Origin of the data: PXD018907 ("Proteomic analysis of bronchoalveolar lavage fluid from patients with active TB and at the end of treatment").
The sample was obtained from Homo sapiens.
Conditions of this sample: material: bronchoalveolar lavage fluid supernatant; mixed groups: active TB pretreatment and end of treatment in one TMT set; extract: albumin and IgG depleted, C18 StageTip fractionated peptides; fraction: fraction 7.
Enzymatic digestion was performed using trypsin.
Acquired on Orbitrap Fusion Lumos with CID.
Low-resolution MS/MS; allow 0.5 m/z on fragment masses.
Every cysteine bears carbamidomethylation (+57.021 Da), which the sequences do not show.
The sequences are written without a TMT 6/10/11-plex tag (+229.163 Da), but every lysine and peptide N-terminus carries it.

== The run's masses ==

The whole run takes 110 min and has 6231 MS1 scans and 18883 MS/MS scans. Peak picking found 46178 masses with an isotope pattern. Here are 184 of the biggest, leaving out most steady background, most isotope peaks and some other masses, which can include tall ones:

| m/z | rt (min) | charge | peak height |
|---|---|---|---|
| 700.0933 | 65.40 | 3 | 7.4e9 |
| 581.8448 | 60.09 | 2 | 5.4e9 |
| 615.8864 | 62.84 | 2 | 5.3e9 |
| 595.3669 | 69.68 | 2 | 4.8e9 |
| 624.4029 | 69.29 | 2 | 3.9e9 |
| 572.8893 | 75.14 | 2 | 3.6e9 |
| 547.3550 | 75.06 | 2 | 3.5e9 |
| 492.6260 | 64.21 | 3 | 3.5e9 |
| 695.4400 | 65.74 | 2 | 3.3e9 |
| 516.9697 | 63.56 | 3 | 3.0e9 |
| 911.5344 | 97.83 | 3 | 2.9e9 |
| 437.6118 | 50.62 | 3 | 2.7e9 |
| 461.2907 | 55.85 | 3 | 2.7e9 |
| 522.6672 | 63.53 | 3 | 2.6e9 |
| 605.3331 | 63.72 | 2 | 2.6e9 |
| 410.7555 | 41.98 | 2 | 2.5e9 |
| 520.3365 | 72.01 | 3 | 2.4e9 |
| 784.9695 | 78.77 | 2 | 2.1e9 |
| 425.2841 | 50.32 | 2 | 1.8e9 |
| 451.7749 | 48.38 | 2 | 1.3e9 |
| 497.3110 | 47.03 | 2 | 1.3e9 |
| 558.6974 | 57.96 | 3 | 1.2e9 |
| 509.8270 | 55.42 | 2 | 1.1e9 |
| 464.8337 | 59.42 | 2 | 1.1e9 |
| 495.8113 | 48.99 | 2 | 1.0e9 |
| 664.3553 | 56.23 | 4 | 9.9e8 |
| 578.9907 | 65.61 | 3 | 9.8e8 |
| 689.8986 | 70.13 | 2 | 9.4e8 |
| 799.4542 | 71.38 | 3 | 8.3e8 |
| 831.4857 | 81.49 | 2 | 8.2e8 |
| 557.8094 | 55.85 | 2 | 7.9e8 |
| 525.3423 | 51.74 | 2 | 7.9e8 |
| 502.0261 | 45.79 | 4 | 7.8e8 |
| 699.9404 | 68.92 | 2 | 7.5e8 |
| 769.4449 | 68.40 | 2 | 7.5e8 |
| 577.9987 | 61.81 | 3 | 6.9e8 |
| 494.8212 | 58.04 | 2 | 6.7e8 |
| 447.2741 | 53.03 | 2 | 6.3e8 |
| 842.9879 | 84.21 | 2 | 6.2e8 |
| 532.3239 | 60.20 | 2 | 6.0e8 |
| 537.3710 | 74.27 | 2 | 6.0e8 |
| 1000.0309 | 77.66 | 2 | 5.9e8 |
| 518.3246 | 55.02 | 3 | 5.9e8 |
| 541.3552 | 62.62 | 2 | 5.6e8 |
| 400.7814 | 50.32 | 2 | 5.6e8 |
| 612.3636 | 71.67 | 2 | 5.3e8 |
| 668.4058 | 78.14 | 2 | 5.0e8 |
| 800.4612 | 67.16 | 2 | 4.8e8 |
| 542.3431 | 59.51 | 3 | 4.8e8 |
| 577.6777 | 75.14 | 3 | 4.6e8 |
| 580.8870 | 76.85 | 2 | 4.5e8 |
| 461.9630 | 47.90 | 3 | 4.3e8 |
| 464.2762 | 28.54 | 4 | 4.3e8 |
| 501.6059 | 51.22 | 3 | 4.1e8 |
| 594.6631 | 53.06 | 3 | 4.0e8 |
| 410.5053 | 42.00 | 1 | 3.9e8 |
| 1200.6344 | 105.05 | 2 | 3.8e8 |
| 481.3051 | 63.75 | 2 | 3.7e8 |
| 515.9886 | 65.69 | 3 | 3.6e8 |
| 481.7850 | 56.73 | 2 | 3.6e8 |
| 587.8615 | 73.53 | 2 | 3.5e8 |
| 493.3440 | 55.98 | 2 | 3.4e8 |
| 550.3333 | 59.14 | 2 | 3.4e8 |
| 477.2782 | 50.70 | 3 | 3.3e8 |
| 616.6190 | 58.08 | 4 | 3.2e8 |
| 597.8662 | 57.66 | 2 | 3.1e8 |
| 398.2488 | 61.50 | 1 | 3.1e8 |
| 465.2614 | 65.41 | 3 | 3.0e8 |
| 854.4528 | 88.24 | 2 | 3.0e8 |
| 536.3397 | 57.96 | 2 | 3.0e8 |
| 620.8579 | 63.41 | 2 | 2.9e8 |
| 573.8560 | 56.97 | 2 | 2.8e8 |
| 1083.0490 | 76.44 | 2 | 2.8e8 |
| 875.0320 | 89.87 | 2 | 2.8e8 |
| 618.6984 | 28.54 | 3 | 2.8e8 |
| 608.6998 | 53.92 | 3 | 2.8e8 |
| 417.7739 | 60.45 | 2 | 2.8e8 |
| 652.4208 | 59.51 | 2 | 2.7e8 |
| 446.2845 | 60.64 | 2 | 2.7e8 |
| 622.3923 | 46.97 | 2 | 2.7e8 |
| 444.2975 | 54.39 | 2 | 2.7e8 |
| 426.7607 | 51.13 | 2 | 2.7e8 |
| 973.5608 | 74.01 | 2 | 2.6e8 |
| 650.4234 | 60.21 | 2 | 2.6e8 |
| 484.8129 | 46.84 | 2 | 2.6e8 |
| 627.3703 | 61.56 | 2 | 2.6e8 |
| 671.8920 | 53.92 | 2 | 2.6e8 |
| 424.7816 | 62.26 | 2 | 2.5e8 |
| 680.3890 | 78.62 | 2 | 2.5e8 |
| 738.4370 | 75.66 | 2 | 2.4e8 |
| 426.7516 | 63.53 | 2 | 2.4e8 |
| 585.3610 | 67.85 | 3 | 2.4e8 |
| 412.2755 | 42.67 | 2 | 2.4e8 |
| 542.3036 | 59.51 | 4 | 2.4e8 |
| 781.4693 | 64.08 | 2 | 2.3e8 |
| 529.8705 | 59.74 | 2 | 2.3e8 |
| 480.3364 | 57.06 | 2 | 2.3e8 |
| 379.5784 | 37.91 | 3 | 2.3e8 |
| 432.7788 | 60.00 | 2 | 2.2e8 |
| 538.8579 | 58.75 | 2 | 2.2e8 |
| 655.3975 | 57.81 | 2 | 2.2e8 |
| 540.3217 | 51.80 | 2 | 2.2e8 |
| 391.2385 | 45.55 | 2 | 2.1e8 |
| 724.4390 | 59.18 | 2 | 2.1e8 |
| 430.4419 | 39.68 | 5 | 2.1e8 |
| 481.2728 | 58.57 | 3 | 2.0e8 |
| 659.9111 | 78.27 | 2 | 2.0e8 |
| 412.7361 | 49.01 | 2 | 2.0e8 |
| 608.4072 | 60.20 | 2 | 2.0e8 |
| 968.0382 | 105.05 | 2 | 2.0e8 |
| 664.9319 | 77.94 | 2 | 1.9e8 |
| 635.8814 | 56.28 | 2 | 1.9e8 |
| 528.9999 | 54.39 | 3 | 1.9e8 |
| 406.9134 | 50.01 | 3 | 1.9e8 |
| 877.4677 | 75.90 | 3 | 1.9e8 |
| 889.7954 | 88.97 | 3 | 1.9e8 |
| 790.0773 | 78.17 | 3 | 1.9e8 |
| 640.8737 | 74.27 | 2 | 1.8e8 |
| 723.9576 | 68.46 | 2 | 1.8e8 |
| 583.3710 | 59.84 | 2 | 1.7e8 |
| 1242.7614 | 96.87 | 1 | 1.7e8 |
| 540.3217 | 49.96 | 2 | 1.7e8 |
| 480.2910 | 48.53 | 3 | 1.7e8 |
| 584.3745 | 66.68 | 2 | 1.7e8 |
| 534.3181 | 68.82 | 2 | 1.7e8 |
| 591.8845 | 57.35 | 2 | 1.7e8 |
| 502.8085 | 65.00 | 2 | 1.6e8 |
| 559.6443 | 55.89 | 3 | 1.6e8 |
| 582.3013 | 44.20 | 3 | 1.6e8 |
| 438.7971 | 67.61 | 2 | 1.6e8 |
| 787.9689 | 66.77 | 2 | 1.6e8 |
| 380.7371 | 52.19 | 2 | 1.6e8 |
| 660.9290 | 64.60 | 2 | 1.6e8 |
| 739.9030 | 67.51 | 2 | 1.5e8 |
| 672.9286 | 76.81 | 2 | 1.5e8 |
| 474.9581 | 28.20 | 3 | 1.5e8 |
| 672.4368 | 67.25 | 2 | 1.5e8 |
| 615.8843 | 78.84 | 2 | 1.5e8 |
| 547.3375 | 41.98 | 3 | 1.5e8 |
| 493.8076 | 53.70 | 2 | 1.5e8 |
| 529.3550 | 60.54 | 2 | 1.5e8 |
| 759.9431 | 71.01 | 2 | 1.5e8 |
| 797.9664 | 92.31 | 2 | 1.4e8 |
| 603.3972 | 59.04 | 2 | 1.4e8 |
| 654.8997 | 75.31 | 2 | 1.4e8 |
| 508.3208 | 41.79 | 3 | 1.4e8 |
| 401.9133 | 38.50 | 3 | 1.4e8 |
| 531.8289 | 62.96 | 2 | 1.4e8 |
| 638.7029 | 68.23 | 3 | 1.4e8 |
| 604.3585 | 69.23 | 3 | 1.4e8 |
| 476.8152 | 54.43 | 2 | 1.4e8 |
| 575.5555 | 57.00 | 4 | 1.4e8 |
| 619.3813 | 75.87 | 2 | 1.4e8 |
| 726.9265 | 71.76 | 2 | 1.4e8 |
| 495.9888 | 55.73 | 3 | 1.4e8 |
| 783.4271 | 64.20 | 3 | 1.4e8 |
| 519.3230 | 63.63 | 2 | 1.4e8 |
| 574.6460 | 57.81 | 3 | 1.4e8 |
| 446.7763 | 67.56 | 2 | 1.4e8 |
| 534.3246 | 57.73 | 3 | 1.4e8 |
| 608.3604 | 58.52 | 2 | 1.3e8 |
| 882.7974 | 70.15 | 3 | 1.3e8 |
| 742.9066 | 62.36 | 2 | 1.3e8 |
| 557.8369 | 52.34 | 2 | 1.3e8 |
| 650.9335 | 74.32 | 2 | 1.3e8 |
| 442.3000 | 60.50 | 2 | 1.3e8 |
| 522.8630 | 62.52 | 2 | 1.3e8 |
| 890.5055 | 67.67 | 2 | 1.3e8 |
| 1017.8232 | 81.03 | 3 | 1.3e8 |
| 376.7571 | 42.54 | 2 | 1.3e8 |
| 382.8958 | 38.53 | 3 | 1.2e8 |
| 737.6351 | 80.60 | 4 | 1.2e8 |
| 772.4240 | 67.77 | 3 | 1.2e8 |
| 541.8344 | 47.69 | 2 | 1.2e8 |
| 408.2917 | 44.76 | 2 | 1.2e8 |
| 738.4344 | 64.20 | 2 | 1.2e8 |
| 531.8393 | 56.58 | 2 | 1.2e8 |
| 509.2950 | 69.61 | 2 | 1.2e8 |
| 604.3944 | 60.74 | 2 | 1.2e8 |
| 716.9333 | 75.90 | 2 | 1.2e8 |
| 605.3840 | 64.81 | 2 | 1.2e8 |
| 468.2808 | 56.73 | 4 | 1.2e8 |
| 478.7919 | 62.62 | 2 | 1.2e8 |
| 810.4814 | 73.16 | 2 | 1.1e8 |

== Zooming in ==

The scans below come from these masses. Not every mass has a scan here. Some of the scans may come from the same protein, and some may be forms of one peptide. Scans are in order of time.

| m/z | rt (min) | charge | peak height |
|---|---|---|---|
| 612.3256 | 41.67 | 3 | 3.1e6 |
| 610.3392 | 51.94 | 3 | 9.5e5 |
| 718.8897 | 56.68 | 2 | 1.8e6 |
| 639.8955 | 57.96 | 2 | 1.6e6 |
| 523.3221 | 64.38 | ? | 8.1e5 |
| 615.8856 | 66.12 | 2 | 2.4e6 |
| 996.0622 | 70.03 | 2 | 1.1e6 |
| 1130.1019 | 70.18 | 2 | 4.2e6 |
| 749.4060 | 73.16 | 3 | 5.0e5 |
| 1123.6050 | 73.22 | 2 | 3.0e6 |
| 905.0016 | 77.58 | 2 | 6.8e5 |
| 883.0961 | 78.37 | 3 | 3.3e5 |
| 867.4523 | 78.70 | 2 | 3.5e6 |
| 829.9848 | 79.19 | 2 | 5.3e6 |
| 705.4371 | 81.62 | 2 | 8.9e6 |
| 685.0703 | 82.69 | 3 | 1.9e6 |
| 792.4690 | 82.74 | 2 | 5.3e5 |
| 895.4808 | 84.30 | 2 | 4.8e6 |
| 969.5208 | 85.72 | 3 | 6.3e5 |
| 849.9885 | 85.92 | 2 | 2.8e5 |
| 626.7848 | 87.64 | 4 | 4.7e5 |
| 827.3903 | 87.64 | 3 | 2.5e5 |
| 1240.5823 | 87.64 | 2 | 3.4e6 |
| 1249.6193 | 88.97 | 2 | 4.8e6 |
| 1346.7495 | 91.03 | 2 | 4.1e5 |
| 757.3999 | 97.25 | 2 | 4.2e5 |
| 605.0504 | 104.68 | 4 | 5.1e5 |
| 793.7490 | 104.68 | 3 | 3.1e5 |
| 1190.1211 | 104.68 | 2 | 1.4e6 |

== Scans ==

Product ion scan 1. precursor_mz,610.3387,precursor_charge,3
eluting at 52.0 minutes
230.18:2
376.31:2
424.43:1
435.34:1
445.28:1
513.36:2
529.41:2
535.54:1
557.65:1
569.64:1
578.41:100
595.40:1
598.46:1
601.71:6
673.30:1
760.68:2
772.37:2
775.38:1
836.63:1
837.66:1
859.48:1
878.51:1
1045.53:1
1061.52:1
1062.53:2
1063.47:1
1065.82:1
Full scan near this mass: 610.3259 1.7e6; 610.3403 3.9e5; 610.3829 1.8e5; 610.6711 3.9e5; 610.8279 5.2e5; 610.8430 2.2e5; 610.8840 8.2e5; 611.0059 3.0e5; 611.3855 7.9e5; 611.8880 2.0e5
Fragment ions: 513.36 y2; 578.41 b10^2+
Potential peptides: {"LSSPTGPLSSCHK": 0.90}

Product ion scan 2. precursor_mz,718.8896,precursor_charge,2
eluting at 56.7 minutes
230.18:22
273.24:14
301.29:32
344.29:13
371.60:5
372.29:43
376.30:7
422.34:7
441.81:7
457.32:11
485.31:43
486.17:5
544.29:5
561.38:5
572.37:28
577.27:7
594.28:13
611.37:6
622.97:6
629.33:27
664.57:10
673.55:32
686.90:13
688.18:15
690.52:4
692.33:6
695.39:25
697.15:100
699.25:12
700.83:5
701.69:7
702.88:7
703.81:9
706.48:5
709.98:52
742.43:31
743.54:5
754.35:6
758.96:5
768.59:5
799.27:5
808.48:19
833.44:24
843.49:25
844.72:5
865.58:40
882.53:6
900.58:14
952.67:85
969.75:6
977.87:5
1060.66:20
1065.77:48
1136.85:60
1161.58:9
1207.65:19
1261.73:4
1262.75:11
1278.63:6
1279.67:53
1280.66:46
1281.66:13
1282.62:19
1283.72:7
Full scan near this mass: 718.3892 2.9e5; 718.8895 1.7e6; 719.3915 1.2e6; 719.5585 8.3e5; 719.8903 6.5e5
Fragment ions: 273.24 a1; 301.29 b1; 344.29 a2; 372.29 b2; 457.32 a3; 485.31 b3; 486.17 b3 isotope; 544.29 a4; 572.37 b4; 577.27 y5-NH3; 594.28 y5; 611.37 b5-H2O; 629.33 b5; 695.39 y6; 709.98 prec-H2O^2+; 742.43 b6; 743.54 b6 isotope; 808.48 y7; 843.49 b7; 865.58 y8; 882.53 b8-H2O; 900.58 b8; 952.67 y9; 1060.66 b9; 1065.77 y10; 1136.85 y11; 1161.58 b10; 1262.75 b11
Potential peptides: {"AALSGLTGCTTR": 0.99}

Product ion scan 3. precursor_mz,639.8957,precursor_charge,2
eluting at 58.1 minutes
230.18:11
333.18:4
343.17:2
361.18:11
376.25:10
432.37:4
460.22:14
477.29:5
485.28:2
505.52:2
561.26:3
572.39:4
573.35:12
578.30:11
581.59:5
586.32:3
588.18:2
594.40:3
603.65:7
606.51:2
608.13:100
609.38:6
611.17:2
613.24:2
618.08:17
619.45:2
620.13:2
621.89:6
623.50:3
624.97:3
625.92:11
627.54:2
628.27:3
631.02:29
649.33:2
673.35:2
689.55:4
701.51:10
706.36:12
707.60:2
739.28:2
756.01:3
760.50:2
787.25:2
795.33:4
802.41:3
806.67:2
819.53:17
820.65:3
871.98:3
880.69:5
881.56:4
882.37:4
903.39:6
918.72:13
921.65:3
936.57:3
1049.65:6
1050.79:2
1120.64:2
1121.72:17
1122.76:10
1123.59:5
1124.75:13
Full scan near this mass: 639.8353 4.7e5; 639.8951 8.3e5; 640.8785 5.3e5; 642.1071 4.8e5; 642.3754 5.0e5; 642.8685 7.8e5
Fragment ions: 333.18 a1; 361.18 b1; 376.25 y1; 460.22 b2; 477.29 y2; 561.26 y3-NH3; 573.35 b3; 578.30 y3; 631.02 prec-H2O^2+; 701.51 b4; 706.36 y4; 802.41 b5; 819.53 y5; 820.65 y5 isotope; 903.39 b6; 918.72 y6
Potential peptides: {"MVLQTTK": 0.99}

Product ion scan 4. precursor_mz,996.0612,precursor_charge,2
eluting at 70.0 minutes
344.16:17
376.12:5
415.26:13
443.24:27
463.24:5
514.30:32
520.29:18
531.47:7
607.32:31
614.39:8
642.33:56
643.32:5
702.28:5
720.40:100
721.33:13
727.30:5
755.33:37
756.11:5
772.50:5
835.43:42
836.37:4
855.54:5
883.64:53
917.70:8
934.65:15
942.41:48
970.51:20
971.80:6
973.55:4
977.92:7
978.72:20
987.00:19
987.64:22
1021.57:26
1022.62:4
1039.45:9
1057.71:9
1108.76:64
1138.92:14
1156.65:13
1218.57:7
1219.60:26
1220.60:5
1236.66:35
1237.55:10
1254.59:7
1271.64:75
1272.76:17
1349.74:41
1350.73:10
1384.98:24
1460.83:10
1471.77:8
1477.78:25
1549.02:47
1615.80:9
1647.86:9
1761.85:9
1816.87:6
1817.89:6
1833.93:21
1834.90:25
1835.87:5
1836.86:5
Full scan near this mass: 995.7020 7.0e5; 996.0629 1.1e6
Fragment ions: 344.16 b1; 376.12 y1; 415.26 a2; 443.24 b2; 463.24 y2; 514.30 b3; 520.29 y3; 607.32 y4; 614.39 a4; 642.33 b4; 643.32 b4 isotope; 702.28 y5-H2O; 720.40 y5; 721.33 y5 isotope; 727.30 a5; 755.33 b5; 835.43 y6; 836.37 y6 isotope; 855.54 a6; 883.64 b6; 934.65 y7; 970.51 b7; 987.00 prec-H2O^2+; 1021.57 y8; 1022.62 y8 isotope; 1039.45 b8-H2O; 1057.71 b8; 1108.76 y9; 1156.65 b9; 1218.57 y10-H2O; 1219.60 y10-NH3; 1220.60 y10-NH3 isotope; 1236.66 y10; 1237.55 y10 isotope; 1254.59 b10-NH3; 1271.64 b10; 1272.76 b10 isotope; 1349.74 y11; 1350.73 y11 isotope; 1460.83 y12-NH3; 1471.77 b12; 1477.78 y12; 1549.02 y13; 1615.80 b14; 1647.86 y14
Potential peptides: {"NVAQLQSSVDLSGSK": 0.99}

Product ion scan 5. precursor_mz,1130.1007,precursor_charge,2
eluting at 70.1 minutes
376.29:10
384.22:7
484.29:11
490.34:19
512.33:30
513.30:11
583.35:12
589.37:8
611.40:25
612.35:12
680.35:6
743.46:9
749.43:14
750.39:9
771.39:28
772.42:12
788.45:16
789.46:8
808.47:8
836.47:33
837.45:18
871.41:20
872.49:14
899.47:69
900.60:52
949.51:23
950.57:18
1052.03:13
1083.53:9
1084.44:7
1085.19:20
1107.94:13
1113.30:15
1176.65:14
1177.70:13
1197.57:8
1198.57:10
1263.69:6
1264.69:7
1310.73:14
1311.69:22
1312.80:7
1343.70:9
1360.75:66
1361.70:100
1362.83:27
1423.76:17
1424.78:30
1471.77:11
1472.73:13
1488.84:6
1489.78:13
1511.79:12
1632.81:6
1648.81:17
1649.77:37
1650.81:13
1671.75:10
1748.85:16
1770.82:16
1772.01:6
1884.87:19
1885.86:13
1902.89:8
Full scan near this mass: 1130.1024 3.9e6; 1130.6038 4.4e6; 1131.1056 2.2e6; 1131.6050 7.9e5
Fragment ions: 376.29 y1; 384.22 b2; 484.29 a3; 490.34 y2; 512.33 b3; 513.30 b3 isotope; 583.35 a4; 589.37 y3; 611.40 b4; 612.35 b4 isotope; 743.46 a5; 749.43 y4; 771.39 b5; 772.42 b5 isotope; 836.47 y5; 837.45 y5 isotope; 871.41 a6; 899.47 b6; 949.51 y6; 1083.53 b8; 1084.44 b8 isotope; 1176.65 y9; 1177.70 y9 isotope; 1197.57 b10; 1263.69 y10; 1310.73 b11; 1343.70 y11-NH3; 1360.75 y11; 1423.76 b12; 1471.77 y12-NH3; 1472.73 y12-NH3 isotope; 1488.84 y12; 1648.81 y13
Potential peptides: {"PGQVCQPSGGILSCVNK": 0.99}

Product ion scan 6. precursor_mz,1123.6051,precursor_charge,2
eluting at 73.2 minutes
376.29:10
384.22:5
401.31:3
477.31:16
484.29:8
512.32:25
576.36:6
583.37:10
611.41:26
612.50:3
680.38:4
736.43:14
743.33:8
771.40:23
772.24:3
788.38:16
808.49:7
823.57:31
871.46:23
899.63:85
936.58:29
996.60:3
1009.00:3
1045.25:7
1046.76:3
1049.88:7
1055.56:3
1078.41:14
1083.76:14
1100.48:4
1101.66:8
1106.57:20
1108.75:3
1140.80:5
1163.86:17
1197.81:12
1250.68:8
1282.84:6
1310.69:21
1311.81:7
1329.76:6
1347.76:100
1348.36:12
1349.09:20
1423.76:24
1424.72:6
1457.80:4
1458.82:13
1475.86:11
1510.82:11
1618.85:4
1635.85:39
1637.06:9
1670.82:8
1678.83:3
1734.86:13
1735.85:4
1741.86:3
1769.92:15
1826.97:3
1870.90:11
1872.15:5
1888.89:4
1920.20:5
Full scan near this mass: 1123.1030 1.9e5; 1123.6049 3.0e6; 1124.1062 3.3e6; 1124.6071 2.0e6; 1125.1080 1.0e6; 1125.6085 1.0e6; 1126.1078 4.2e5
Fragment ions: 376.29 y1; 384.22 b2; 477.31 y2; 484.29 a3; 512.32 b3; 576.36 y3; 583.37 a4; 611.41 b4; 612.50 b4 isotope; 736.43 y4; 743.33 a5; 771.40 b5; 772.24 b5 isotope; 823.57 y5; 871.46 a6; 899.63 b6; 936.58 y6; 996.60 b7; 1055.56 a8; 1083.76 b8; 1106.57 y8; 1163.86 y9; 1250.68 y10; 1310.69 b11; 1311.81 b11 isotope; 1329.76 y11-H2O; 1347.76 y11; 1423.76 b12; 1424.72 b12 isotope; 1457.80 y12-H2O; 1458.82 y12-NH3; 1475.86 y12; 1510.82 b13; 1618.85 y13-NH3; 1635.85 y13; 1670.82 b14; 1734.86 y14; 1735.85 y14 isotope; 1741.86 a15; 1769.92 b15; 1870.90 b16
Potential peptides: {"PGQVCQPSGGILSCVTK": 0.99}

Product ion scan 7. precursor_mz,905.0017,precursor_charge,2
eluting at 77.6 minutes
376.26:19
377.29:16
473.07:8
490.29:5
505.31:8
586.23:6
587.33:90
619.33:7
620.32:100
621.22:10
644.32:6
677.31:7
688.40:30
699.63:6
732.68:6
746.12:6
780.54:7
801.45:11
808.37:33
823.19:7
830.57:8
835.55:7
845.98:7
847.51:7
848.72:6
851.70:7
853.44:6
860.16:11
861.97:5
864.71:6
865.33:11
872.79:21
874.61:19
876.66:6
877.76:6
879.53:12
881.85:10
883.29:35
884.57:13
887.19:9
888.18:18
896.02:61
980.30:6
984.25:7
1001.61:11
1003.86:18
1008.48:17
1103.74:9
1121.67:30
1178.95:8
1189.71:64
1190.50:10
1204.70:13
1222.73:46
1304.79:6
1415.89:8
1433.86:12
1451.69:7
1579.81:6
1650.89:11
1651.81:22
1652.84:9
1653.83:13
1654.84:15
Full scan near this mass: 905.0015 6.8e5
Fragment ions: 376.26 y1; 490.29 y2; 505.31 b2; 587.33 y3; 620.32 b3; 621.22 b3 isotope; 677.31 b4; 688.40 y4; 801.45 y5; 808.37 b5; 884.57 y6-H2O; 896.02 prec-H2O^2+; 1001.61 y7; 1008.48 b7; 1121.67 b8; 1189.71 y9; 1204.70 b9-H2O; 1222.73 b9; 1304.79 y10; 1433.86 b11
Potential peptides: {"FQDGMVTLTPNK": 0.99}

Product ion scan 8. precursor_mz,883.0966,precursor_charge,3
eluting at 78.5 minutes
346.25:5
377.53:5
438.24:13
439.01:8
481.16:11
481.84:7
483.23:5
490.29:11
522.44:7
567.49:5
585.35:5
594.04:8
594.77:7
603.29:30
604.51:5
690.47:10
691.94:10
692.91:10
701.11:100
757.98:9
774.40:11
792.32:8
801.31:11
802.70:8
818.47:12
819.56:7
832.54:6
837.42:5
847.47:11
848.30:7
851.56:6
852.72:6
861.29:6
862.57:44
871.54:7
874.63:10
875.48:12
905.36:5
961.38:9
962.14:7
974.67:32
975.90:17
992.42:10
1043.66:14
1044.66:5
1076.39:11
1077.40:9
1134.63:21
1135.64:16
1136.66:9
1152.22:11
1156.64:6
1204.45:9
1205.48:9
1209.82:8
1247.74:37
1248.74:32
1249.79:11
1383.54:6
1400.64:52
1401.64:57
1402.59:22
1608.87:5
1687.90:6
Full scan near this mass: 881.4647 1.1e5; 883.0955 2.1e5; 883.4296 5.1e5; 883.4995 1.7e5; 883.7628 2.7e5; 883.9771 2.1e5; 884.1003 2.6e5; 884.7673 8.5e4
Fragment ions: 346.25 y3; 438.24 b6^2+; 481.16 y8^2+; 483.23 y4; 490.29 b2; 585.35 b3-H2O; 690.47 b4; 691.94 y12-H2O^2+; 701.11 y12^2+; 801.31 y7; 818.47 b5; 819.56 b5 isotope; 837.42 y14^2+; 847.47 a6; 875.48 b6; 961.38 y8; 974.67 b7; 1076.39 y9; 1134.63 b8; 1135.64 b8 isotope; 1204.45 y10; 1247.74 b9; 1248.74 b9 isotope; 1383.54 y12-NH3; 1400.64 y12; 1401.64 y12 isotope
Potential peptides: {"FLLSQGVCIPVQDCGCTHNGR": 0.99}

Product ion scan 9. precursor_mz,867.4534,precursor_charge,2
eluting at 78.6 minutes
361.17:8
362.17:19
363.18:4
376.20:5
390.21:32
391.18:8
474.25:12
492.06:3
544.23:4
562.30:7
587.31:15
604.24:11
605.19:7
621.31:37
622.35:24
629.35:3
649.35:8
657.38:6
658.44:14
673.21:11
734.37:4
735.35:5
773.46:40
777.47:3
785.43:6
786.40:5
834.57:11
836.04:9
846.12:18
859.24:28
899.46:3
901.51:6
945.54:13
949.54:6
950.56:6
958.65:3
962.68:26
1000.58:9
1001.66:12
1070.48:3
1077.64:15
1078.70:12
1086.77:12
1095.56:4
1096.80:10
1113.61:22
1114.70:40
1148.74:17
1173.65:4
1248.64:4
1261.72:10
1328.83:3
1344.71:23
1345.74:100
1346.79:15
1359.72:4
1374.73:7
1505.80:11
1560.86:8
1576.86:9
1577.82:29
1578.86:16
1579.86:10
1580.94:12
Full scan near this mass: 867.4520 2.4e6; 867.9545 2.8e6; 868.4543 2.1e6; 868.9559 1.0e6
Fragment ions: 362.17 a1; 390.21 b1; 391.18 b1 isotope; 544.23 b3; 604.24 y4-NH3; 621.31 y4; 629.35 a4; 657.38 b4; 673.21 y11^2+; 734.37 y5; 785.43 b5; 859.24 prec-NH3^2+; 899.46 b6; 949.54 y7; 1000.58 b7; 1077.64 y8; 1078.70 y8 isotope; 1095.56 b8-H2O; 1113.61 b8; 1173.65 y9-NH3; 1344.71 y11
Potential peptides: {"CPGLQNTIPWYR": 0.99}

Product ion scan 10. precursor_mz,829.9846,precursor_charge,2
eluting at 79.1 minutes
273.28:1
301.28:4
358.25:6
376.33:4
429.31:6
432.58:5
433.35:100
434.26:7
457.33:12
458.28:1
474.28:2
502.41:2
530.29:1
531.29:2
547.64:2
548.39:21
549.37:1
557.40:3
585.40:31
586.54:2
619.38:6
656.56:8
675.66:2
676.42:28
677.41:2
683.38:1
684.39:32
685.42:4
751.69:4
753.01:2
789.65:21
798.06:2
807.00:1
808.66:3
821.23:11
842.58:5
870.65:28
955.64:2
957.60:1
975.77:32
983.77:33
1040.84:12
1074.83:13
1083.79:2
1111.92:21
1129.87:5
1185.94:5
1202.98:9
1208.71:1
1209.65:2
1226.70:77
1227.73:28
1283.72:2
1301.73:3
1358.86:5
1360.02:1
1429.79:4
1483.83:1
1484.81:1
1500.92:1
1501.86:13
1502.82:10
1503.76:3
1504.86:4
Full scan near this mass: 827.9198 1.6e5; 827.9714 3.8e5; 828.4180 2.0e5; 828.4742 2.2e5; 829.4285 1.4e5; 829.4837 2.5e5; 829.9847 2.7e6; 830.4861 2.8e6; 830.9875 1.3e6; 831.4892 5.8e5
Fragment ions: 301.28 b1; 376.33 y1; 429.31 a3; 433.35 y2; 434.26 y2 isotope; 457.33 b3; 458.28 b3 isotope; 548.39 y3; 549.37 y3 isotope; 557.40 a4; 585.40 b4; 586.54 b4 isotope; 619.38 y4; 656.56 a5; 676.42 y5; 677.41 y5 isotope; 684.39 b5; 685.42 b5 isotope; 789.65 y6; 821.23 prec-H2O^2+; 842.58 a6; 870.65 b6; 955.64 a7; 975.77 y7; 983.77 b7; 1040.84 b8; 1074.83 y8; 1111.92 b9; 1202.98 y9; 1226.70 b10; 1227.73 b10 isotope; 1283.72 b11; 1301.73 y10; 1358.86 y11; 1360.02 y11 isotope
Potential peptides: {"AGVQVWLGAN(deam)GK": 0.99}

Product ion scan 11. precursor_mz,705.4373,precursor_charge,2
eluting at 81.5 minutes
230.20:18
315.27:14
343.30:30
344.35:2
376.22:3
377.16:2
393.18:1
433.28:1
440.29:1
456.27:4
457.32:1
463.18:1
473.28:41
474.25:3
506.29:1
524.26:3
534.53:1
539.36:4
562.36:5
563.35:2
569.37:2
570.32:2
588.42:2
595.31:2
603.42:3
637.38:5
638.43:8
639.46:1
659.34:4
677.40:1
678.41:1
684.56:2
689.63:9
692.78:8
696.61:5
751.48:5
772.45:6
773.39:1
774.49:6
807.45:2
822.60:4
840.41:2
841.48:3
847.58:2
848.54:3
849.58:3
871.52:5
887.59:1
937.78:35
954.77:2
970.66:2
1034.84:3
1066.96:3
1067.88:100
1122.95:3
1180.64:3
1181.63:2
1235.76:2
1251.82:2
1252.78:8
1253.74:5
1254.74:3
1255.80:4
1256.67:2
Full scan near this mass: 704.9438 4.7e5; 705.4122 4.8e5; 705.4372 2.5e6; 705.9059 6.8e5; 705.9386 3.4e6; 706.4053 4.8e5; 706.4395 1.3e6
Fragment ions: 315.27 a1; 343.30 b1; 440.29 b2; 456.27 y4-NH3; 457.32 y4-NH3 isotope; 473.28 y4; 474.25 y4 isotope; 539.36 b3; 638.43 b4; 639.46 b4 isotope; 659.34 y6; 696.61 prec-H2O^2+; 751.48 b5; 772.45 y7; 773.39 y7 isotope; 822.60 b6; 871.52 y8; 937.78 b7; 1067.88 y10; 1235.76 b10
Potential peptides: {"LPVVLAN(deam)GQIR": 0.99}

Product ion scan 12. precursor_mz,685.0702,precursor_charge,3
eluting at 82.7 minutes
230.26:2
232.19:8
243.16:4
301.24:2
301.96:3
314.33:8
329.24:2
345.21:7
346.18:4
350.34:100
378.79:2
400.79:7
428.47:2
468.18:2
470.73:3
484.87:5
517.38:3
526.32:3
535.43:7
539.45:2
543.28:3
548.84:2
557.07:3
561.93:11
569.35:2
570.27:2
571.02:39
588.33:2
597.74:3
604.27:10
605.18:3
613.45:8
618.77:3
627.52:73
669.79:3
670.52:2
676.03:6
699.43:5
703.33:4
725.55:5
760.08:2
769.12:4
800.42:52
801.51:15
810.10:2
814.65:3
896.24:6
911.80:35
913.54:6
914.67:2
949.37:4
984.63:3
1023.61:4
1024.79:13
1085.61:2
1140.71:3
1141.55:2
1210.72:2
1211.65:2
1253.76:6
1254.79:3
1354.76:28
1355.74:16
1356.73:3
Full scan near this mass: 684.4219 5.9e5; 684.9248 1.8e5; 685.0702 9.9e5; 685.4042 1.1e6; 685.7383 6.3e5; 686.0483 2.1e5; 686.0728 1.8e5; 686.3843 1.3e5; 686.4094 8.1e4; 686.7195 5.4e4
Fragment ions: 232.19 y2; 243.16 b2^2+; 301.24 a1; 329.24 b1; 350.34 b4^2+; 400.79 y8^2+; 517.38 y5; 543.28 y11^2+; 561.93 b9-H2O^2+; 571.02 b9^2+; 604.27 y6; 605.18 y6 isotope; 627.52 b10^2+; 676.03 b11^2+; 699.43 b4; 703.33 y7; 725.55 b12^2+; 769.12 b13^2+; 800.42 y8; 801.51 y8 isotope; 911.80 b16^2+; 913.54 y9; 914.67 y9 isotope; 984.63 y10; 1085.61 y11; 1140.71 b9; 1141.55 b9 isotope; 1253.76 b10; 1254.79 b10 isotope; 1354.76 y14; 1355.74 y14 isotope
Potential peptides: {"VRVN(deam)GVLTALPVSVADGR": 0.98}

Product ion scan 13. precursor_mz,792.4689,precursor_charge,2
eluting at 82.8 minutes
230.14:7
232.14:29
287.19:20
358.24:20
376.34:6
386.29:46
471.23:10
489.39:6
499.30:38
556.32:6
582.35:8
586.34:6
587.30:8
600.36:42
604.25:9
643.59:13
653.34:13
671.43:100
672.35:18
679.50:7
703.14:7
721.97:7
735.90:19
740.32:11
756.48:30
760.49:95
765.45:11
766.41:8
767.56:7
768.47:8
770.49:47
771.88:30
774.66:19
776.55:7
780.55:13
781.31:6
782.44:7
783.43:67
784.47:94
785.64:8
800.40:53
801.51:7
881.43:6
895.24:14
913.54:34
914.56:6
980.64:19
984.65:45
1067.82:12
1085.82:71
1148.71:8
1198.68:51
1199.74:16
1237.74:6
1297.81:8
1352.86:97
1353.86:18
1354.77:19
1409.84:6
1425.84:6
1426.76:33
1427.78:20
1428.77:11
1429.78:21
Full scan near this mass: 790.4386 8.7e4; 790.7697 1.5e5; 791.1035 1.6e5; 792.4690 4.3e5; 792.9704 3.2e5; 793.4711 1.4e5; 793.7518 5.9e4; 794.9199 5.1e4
Relative to scan 12, the neutral mass is about 469.27 Da lighter. Recurring here: that scan's y2, y6, y8, y9 and y10. Moved by the same mass: that scan's b9 to 671.43 (b5 here), b10 to 784.47 (b6 here).
Fragment ions: 232.14 y2; 287.19 b1; 358.24 a2; 386.29 b2; 471.23 a3; 499.30 b3; 582.35 b4-H2O; 586.34 y6-H2O; 587.30 y6-NH3; 600.36 b4; 604.25 y6; 653.34 b5-H2O; 671.43 b5; 672.35 b5 isotope; 756.48 a6; 782.44 y8-H2O; 783.43 prec-H2O^2+; 784.47 b6; 785.64 b6 isotope; 800.40 y8; 801.51 y8 isotope; 881.43 b7; 913.54 y9; 914.56 y9 isotope; 980.64 b8; 984.65 y10; 1067.82 b9; 1148.71 b10-H2O; 1198.68 y12; 1199.74 y12 isotope; 1237.74 b11; 1297.81 y13; 1352.86 b12; 1353.86 b12 isotope; 1409.84 b13
Potential peptides: {"GVLTALPVSVADGR": 0.99}

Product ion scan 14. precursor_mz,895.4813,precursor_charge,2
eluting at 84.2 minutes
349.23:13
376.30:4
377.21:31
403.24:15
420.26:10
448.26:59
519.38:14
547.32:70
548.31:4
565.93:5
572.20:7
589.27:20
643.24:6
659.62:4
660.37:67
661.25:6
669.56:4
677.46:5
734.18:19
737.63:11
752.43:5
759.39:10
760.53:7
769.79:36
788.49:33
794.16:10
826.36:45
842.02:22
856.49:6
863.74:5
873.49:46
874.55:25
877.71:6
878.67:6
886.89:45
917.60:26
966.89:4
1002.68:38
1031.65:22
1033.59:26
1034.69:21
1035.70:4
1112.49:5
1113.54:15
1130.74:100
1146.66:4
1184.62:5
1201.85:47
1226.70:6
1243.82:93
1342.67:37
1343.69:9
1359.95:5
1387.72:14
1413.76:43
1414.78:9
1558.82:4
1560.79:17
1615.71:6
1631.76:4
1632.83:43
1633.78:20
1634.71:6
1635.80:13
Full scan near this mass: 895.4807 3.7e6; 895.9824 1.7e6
Fragment ions: 349.23 a1; 377.21 b1; 403.24 y4; 420.26 a2; 448.26 b2; 519.38 a3; 547.32 b3; 548.31 b3 isotope; 565.93 y10^2+; 572.20 y5-NH3; 589.27 y5; 643.24 y6-NH3; 660.37 y6; 661.25 y6 isotope; 759.39 y7; 788.49 b5; 856.49 y8-NH3; 873.49 y8; 874.55 y8 isotope; 886.89 prec-H2O^2+; 917.60 b6; 1002.68 y9; 1031.65 b7; 1113.54 y10-NH3 or b8-NH3; 1130.74 b8 or y10; 1184.62 b9-NH3; 1201.85 b9; 1226.70 y11-NH3; 1243.82 y11; 1342.67 y12; 1343.69 y12 isotope; 1359.95 a10; 1387.72 b10; 1413.76 y13; 1414.78 y13 isotope; 1558.82 b12; 1615.71 b13
Potential peptides: {"FAVLQENVAWGNGR": 0.99}

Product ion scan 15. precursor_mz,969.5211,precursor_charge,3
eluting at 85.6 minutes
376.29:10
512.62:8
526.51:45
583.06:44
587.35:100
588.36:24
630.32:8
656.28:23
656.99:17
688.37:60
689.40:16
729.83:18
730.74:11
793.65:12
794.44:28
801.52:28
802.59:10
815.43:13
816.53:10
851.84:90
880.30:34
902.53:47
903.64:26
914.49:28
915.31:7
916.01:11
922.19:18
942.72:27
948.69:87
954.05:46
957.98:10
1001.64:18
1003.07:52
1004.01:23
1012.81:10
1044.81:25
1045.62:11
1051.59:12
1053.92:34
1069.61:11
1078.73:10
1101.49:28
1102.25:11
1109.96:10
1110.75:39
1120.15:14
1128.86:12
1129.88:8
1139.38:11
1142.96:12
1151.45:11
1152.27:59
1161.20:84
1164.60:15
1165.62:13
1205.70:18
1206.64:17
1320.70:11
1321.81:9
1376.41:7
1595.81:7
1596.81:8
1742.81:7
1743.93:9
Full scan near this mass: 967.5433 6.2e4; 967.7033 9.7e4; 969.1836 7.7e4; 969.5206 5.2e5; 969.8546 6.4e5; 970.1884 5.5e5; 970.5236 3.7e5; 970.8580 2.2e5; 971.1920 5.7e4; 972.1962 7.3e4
Compared with scan 7, this peptide measures about 1097.55 Da heavier. Recurring here: scan 7's y1, y3, y4, y5 and y7.
Fragment ions: 376.29 y1; 526.51 b8^2+; 583.06 b9^2+; 587.35 y3; 588.36 y3 isotope; 630.32 b4; 656.28 b10^2+; 688.37 y4; 689.40 y4 isotope; 729.83 b11^2+; 801.52 y5; 802.59 y5 isotope; 815.43 b6; 851.84 b13^2+; 880.30 b14^2+; 902.53 y6; 903.64 y6 isotope; 914.49 b7; 915.31 b7 isotope; 1001.64 y7; 1003.07 b16^2+; 1051.59 b8; 1053.92 b17^2+; 1109.96 b18^2+; 1110.75 y17^2+; 1139.38 y18^2+; 1164.60 b9; 1165.62 b9 isotope; 1205.70 y9; 1206.64 y9 isotope; 1320.70 y10; 1321.81 y10 isotope; 1595.81 y12; 1596.81 y12 isotope; 1742.81 y13; 1743.93 y13 isotope
Potential peptides: {"TEAVGQVHIFFQDGM(ox)VTLTPNK": 0.99}

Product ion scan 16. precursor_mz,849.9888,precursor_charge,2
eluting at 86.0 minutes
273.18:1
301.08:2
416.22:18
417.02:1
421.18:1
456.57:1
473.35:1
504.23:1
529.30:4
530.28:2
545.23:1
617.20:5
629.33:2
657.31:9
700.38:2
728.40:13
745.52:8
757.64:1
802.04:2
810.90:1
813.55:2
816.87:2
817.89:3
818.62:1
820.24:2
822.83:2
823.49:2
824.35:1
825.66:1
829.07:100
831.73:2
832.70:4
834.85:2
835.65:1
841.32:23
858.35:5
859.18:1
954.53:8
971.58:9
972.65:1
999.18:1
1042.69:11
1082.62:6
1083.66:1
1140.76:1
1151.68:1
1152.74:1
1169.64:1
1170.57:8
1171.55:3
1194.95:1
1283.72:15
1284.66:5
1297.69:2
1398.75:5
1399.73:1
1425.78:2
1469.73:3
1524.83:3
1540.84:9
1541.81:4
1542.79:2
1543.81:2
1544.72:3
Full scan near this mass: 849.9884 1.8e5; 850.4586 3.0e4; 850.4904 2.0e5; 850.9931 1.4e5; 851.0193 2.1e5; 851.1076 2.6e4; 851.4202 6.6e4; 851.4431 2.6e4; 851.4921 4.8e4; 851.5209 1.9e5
Fragment ions: 301.08 b1; 416.22 b2; 417.02 b2 isotope; 529.30 b3; 530.28 y5; 617.20 y6; 657.31 b4; 728.40 b5; 745.52 y7; 813.55 a6; 858.35 y8; 859.18 y8 isotope; 954.53 b7; 971.58 y9; 972.65 y9 isotope; 1042.69 y10; 1082.62 b8; 1083.66 b8 isotope; 1169.64 b9; 1170.57 y11; 1171.55 y11 isotope; 1283.72 y12; 1284.66 y12 isotope; 1297.69 b11; 1398.75 y13; 1399.73 y13 isotope; 1425.78 b12; 1524.83 b13
Potential peptides: {"ADLQALLQSGAQVR": 0.99}

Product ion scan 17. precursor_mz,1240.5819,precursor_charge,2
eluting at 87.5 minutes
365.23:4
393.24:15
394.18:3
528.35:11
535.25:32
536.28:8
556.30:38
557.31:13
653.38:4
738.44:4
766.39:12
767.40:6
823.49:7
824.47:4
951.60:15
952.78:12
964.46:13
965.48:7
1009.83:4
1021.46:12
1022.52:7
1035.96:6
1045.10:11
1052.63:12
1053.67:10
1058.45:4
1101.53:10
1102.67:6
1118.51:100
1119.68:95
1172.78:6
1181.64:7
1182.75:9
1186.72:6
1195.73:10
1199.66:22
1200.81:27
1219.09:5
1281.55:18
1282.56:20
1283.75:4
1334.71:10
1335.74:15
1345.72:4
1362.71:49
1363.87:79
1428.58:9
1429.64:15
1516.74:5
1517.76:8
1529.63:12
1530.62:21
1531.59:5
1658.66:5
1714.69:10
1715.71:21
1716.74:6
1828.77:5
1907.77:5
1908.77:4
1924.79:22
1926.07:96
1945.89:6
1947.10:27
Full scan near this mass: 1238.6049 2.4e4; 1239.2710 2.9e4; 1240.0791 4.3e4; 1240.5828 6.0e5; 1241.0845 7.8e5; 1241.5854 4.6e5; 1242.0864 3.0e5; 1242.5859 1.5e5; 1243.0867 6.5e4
Fragment ions: 365.23 a1; 393.24 b1; 394.18 b1 isotope; 528.35 a2; 535.25 y4; 536.28 y4 isotope; 556.30 b2; 557.31 b2 isotope; 653.38 b3; 738.44 a4; 766.39 b4; 767.40 b4 isotope; 823.49 b5; 824.47 b5 isotope; 951.60 b6; 952.78 b6 isotope; 964.46 y8; 965.48 y8 isotope; 1021.46 y9; 1022.52 y9 isotope; 1052.63 b7; 1101.53 y10-NH3; 1102.67 y10-NH3 isotope; 1118.51 y10; 1181.64 b8-H2O; 1182.75 b8-NH3; 1199.66 b8; 1281.55 y11; 1334.71 a9; 1345.72 b9-NH3; 1362.71 b9; 1428.58 y12; 1516.74 b11; 1529.63 y13; 1714.69 y15; 1907.77 y17-NH3; 1908.77 y17-NH3 isotope; 1924.79 y17; 1945.89 b15
Potential peptides: {"YYPLGQTFYPGPGCDSLCR": 0.99}

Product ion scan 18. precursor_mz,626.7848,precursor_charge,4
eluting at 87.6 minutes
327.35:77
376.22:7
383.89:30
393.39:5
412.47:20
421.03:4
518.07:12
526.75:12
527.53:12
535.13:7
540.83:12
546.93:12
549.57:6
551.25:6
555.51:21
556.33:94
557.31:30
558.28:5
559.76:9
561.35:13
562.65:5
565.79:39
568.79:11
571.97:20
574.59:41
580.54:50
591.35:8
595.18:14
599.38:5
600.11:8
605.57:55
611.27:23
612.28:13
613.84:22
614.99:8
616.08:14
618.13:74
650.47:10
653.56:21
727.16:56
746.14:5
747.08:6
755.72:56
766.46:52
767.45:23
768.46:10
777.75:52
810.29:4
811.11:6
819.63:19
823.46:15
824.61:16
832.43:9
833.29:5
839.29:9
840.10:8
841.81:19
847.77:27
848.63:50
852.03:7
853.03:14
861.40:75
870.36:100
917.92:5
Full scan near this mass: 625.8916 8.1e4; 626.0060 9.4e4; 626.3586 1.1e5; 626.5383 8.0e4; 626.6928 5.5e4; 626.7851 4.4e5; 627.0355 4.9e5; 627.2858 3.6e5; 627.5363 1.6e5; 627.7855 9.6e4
Fragment ions: no assignments
Potential peptides: not identified

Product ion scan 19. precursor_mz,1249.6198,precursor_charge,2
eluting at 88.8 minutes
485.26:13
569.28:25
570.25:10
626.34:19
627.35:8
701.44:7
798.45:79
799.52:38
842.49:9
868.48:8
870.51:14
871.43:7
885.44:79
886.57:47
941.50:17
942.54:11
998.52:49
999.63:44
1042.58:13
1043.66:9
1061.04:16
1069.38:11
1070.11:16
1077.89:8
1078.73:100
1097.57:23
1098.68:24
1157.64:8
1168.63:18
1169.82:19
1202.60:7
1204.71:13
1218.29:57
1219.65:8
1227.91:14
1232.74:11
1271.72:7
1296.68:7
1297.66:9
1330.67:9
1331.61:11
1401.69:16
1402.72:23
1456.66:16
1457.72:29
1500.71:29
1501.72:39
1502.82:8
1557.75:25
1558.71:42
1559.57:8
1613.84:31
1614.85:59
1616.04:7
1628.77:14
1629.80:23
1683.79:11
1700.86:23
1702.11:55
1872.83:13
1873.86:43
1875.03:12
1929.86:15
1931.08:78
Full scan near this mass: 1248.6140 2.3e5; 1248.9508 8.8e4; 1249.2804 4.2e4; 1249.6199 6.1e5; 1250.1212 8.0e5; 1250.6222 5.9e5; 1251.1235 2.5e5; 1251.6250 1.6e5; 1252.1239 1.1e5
Fragment ions: 485.26 y3; 569.28 b3; 570.25 b3 isotope; 626.34 b4; 627.35 b4 isotope; 701.44 y5; 798.45 y6; 799.52 y6 isotope; 842.49 a6; 868.48 y7-NH3; 870.51 b6; 871.43 b6 isotope; 885.44 y7; 886.57 y7 isotope; 941.50 b7; 942.54 b7 isotope; 998.52 y8; 1042.58 b8; 1043.66 b8 isotope; 1097.57 y9; 1168.63 y10; 1202.60 b9; 1296.68 y11; 1330.67 b10; 1401.69 b11; 1456.66 y12; 1500.71 b12; 1557.75 y13; 1613.84 b13; 1628.77 y14; 1683.79 b14-NH3; 1700.86 b14; 1872.83 y16; 1929.86 y17
Potential peptides: {"NPQGPFATCQAVLSPSEYFR": 0.99}

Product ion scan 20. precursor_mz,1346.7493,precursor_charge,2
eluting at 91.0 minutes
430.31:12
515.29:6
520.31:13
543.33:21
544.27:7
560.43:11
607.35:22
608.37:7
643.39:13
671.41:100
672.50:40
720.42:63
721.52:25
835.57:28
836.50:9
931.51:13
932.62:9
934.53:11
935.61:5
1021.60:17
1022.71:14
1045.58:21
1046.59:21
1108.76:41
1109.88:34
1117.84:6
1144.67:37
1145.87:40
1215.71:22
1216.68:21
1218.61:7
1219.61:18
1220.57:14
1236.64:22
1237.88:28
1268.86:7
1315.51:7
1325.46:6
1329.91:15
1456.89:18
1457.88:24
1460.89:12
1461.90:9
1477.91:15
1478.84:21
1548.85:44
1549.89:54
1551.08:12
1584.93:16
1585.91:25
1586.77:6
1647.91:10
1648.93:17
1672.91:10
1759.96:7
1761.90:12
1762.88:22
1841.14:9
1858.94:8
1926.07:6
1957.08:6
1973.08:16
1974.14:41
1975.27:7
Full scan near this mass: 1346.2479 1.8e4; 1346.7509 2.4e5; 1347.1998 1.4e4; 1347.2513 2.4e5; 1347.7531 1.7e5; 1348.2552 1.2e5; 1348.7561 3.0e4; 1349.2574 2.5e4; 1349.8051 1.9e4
Against scan 4, the neutral mass is about 701.38 Da heavier. Shared peaks include that scan's y6, y7, y8, y9, y10, y12, y13 and y14. Shifted by that mass: scan 4's b1 to 1045.58 (b7 here), b2 to 1144.67 (b8 here), b3 to 1215.71 (b9 here), b5 to 1456.89 (b11 here), b6 to 1584.93 (b12 here).
Fragment ions: 430.31 b2; 515.29 a3; 520.31 y3; 543.33 b3; 544.27 b3 isotope; 607.35 y4; 608.37 y4 isotope; 643.39 a4; 671.41 b4; 672.50 b4 isotope; 720.42 y5; 721.52 y5 isotope; 835.57 y6; 836.50 y6 isotope; 931.51 b6; 932.62 b6 isotope; 934.53 y7; 935.61 y7 isotope; 1021.60 y8; 1022.71 y8 isotope; 1045.58 b7; 1108.76 y9; 1109.88 y9 isotope; 1144.67 b8; 1215.71 b9; 1216.68 b9 isotope; 1218.61 y10-H2O; 1219.61 y10-NH3; 1220.57 y10-NH3 isotope; 1236.64 y10; 1456.89 b11; 1477.91 y12; 1548.85 y13; 1584.93 b12; 1647.91 y14; 1761.90 y15; 1973.08 b16
Potential peptides: {"VTLQPYNVAQLQSSVDLSGSK": 0.99}

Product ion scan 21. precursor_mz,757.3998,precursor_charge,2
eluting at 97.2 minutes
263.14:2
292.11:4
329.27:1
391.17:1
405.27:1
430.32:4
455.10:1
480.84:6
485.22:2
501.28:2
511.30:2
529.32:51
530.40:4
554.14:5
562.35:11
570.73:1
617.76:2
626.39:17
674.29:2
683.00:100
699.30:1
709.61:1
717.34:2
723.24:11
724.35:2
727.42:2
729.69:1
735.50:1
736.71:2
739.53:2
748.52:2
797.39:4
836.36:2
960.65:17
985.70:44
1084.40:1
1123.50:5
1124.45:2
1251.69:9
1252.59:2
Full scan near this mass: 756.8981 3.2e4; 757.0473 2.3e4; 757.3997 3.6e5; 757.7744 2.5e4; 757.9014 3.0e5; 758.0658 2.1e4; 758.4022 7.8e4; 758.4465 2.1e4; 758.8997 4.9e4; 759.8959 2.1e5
Fragment ions: 263.14 y2; 391.17 y3; 430.32 b2; 511.30 b3-H2O; 529.32 b3; 530.40 b3 isotope; 554.14 y4; 626.39 b4; 717.34 y5; 748.52 prec-H2O^2+; 797.39 b6; 960.65 b7; 985.70 y8; 1123.50 b8; 1124.45 b8 isotope; 1251.69 b9; 1252.59 b9 isotope
Potential peptides: {"VTVPGNYYQLM": 0.99}

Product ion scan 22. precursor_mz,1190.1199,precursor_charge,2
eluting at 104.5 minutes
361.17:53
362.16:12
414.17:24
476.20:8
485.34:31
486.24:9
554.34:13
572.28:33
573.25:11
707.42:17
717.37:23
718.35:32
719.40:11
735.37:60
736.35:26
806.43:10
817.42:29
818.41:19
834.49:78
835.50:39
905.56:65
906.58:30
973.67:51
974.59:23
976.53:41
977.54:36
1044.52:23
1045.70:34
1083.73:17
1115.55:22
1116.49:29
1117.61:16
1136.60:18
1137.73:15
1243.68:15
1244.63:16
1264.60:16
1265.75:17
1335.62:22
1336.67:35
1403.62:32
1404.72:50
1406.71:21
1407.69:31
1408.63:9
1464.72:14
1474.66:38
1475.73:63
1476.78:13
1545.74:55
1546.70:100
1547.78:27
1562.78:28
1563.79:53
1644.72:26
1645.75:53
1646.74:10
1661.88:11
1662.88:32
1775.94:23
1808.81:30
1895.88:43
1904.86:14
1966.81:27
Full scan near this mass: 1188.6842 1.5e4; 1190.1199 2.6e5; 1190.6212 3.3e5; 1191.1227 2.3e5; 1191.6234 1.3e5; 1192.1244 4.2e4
Fragment ions: 361.17 y2; 362.16 y2 isotope; 414.17 b2; 476.20 y3; 485.34 b3; 486.24 b3 isotope; 554.34 b4-H2O; 572.28 b4; 573.25 b4 isotope; 707.42 a5; 717.37 b5-H2O; 718.35 y5; 719.40 y5 isotope; 735.37 b5; 736.35 b5 isotope; 806.43 a6; 817.42 y6; 818.41 y6 isotope; 834.49 b6; 835.50 b6 isotope; 905.56 b7; 906.58 b7 isotope; 973.67 y8; 974.59 y8 isotope; 976.53 b8; 1044.52 y9; 1115.55 y10; 1136.60 b9; 1137.73 b9 isotope; 1243.68 y11; 1264.60 b10; 1335.62 b11; 1403.62 y12; 1406.71 b12; 1474.66 y13; 1545.74 y14; 1562.78 b14; 1644.72 y15; 1661.88 b15
Potential peptides: {"ALASYVAACQAAGVVIEDWR": 0.99}

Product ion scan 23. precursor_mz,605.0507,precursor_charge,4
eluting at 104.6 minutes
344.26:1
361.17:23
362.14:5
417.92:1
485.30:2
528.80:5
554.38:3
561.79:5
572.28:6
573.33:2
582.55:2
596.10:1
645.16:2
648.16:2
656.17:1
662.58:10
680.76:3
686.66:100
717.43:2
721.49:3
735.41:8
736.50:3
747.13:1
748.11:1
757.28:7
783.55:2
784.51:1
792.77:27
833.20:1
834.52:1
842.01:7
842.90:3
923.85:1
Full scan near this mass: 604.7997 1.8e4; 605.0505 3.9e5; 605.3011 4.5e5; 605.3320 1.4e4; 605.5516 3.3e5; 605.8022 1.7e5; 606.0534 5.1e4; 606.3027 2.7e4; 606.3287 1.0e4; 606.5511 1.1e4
Fragment ions: 361.17 y2; 362.14 y2 isotope; 554.38 b4-H2O; 572.28 b4; 573.33 b4 isotope; 721.49 y12^2+; 735.41 b5; 736.50 b5 isotope; 792.77 y14^2+; 842.01 y15^2+
Potential peptides: {"ALASYVAACQAAGVVIEDWR and a calcium ion in place of two protons (+37.947 Da), position not fixed by the fragments": 0.40}

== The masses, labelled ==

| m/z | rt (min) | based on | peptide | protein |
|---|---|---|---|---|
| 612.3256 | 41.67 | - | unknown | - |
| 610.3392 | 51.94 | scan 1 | LSSPTGPLSSCHK | FCGBP |
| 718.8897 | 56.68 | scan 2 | AALSGLTGCTTR | FCGBP |
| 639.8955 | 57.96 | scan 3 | MVLQTTK | FCGBP |
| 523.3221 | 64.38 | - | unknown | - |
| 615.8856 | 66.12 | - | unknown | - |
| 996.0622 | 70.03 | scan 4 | NVAQLQSSVDLSGSK | FCGBP |
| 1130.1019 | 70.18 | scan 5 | PGQVCQPSGGILSCVNK | FCGBP |
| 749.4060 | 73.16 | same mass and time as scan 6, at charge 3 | PGQVCQPSGGILSCVTK | FCGBP |
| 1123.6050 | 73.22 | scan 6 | PGQVCQPSGGILSCVTK | FCGBP |
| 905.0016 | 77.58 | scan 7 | FQDGMVTLTPNK | FCGBP |
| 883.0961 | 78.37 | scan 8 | FLLSQGVCIPVQDCGCTHNGR | FCGBP |
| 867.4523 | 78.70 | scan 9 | CPGLQNTIPWYR | FCGBP |
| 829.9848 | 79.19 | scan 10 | AGVQVWLGAN(deam)GK | FCGBP |
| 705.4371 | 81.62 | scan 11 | LPVVLAN(deam)GQIR | FCGBP |
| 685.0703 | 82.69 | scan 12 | VRVN(deam)GVLTALPVSVADGR | FCGBP |
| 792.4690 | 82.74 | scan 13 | GVLTALPVSVADGR | FCGBP |
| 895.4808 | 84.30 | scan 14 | FAVLQENVAWGNGR | FCGBP |
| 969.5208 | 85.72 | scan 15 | TEAVGQVHIFFQDGM(ox)VTLTPNK | FCGBP |
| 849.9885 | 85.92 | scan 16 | ADLQALLQSGAQVR | PLD3 |
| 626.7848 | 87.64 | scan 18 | unknown | - |
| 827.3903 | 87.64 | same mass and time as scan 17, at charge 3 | YYPLGQTFYPGPGCDSLCR | FCGBP |
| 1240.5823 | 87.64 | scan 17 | YYPLGQTFYPGPGCDSLCR | FCGBP |
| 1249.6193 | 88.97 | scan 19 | NPQGPFATCQAVLSPSEYFR | FCGBP |
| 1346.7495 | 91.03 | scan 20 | VTLQPYNVAQLQSSVDLSGSK | FCGBP |
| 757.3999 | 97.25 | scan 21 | VTVPGNYYQLM | FCGBP |
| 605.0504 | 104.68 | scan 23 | ALASYVAACQAAGVVIEDWR and a calcium ion in place of two protons (+37.947 Da), position not fixed by the fragments (only a guess) | FCGBP, if the peptide is right |
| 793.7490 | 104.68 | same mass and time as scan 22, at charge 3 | ALASYVAACQAAGVVIEDWR | FCGBP |
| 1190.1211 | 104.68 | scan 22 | ALASYVAACQAAGVVIEDWR | FCGBP |

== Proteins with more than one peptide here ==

- Scans 1, 2, 3, 4, 5, 6, 7, 8, 9, 10, 11, 12, 13, 14, 15, 17, 19, 20, 21 and 22: 20 peptides of IgGFc-binding protein (FCGBP, Q9Y6R7). These scans cover residues 193-213, 1291-1304, 1338-1348, 1464-1476, 1626-1642, 1754-1771, 1922-1941, 2398-2416, 2577-2587, 2827-2843, 4952-4958, 5055-5074, 5139-5150, 5161-5181, 5265-5276, 5288-5309 and 5344-5355 of its 5405 residues. Scan 23 may belong here too.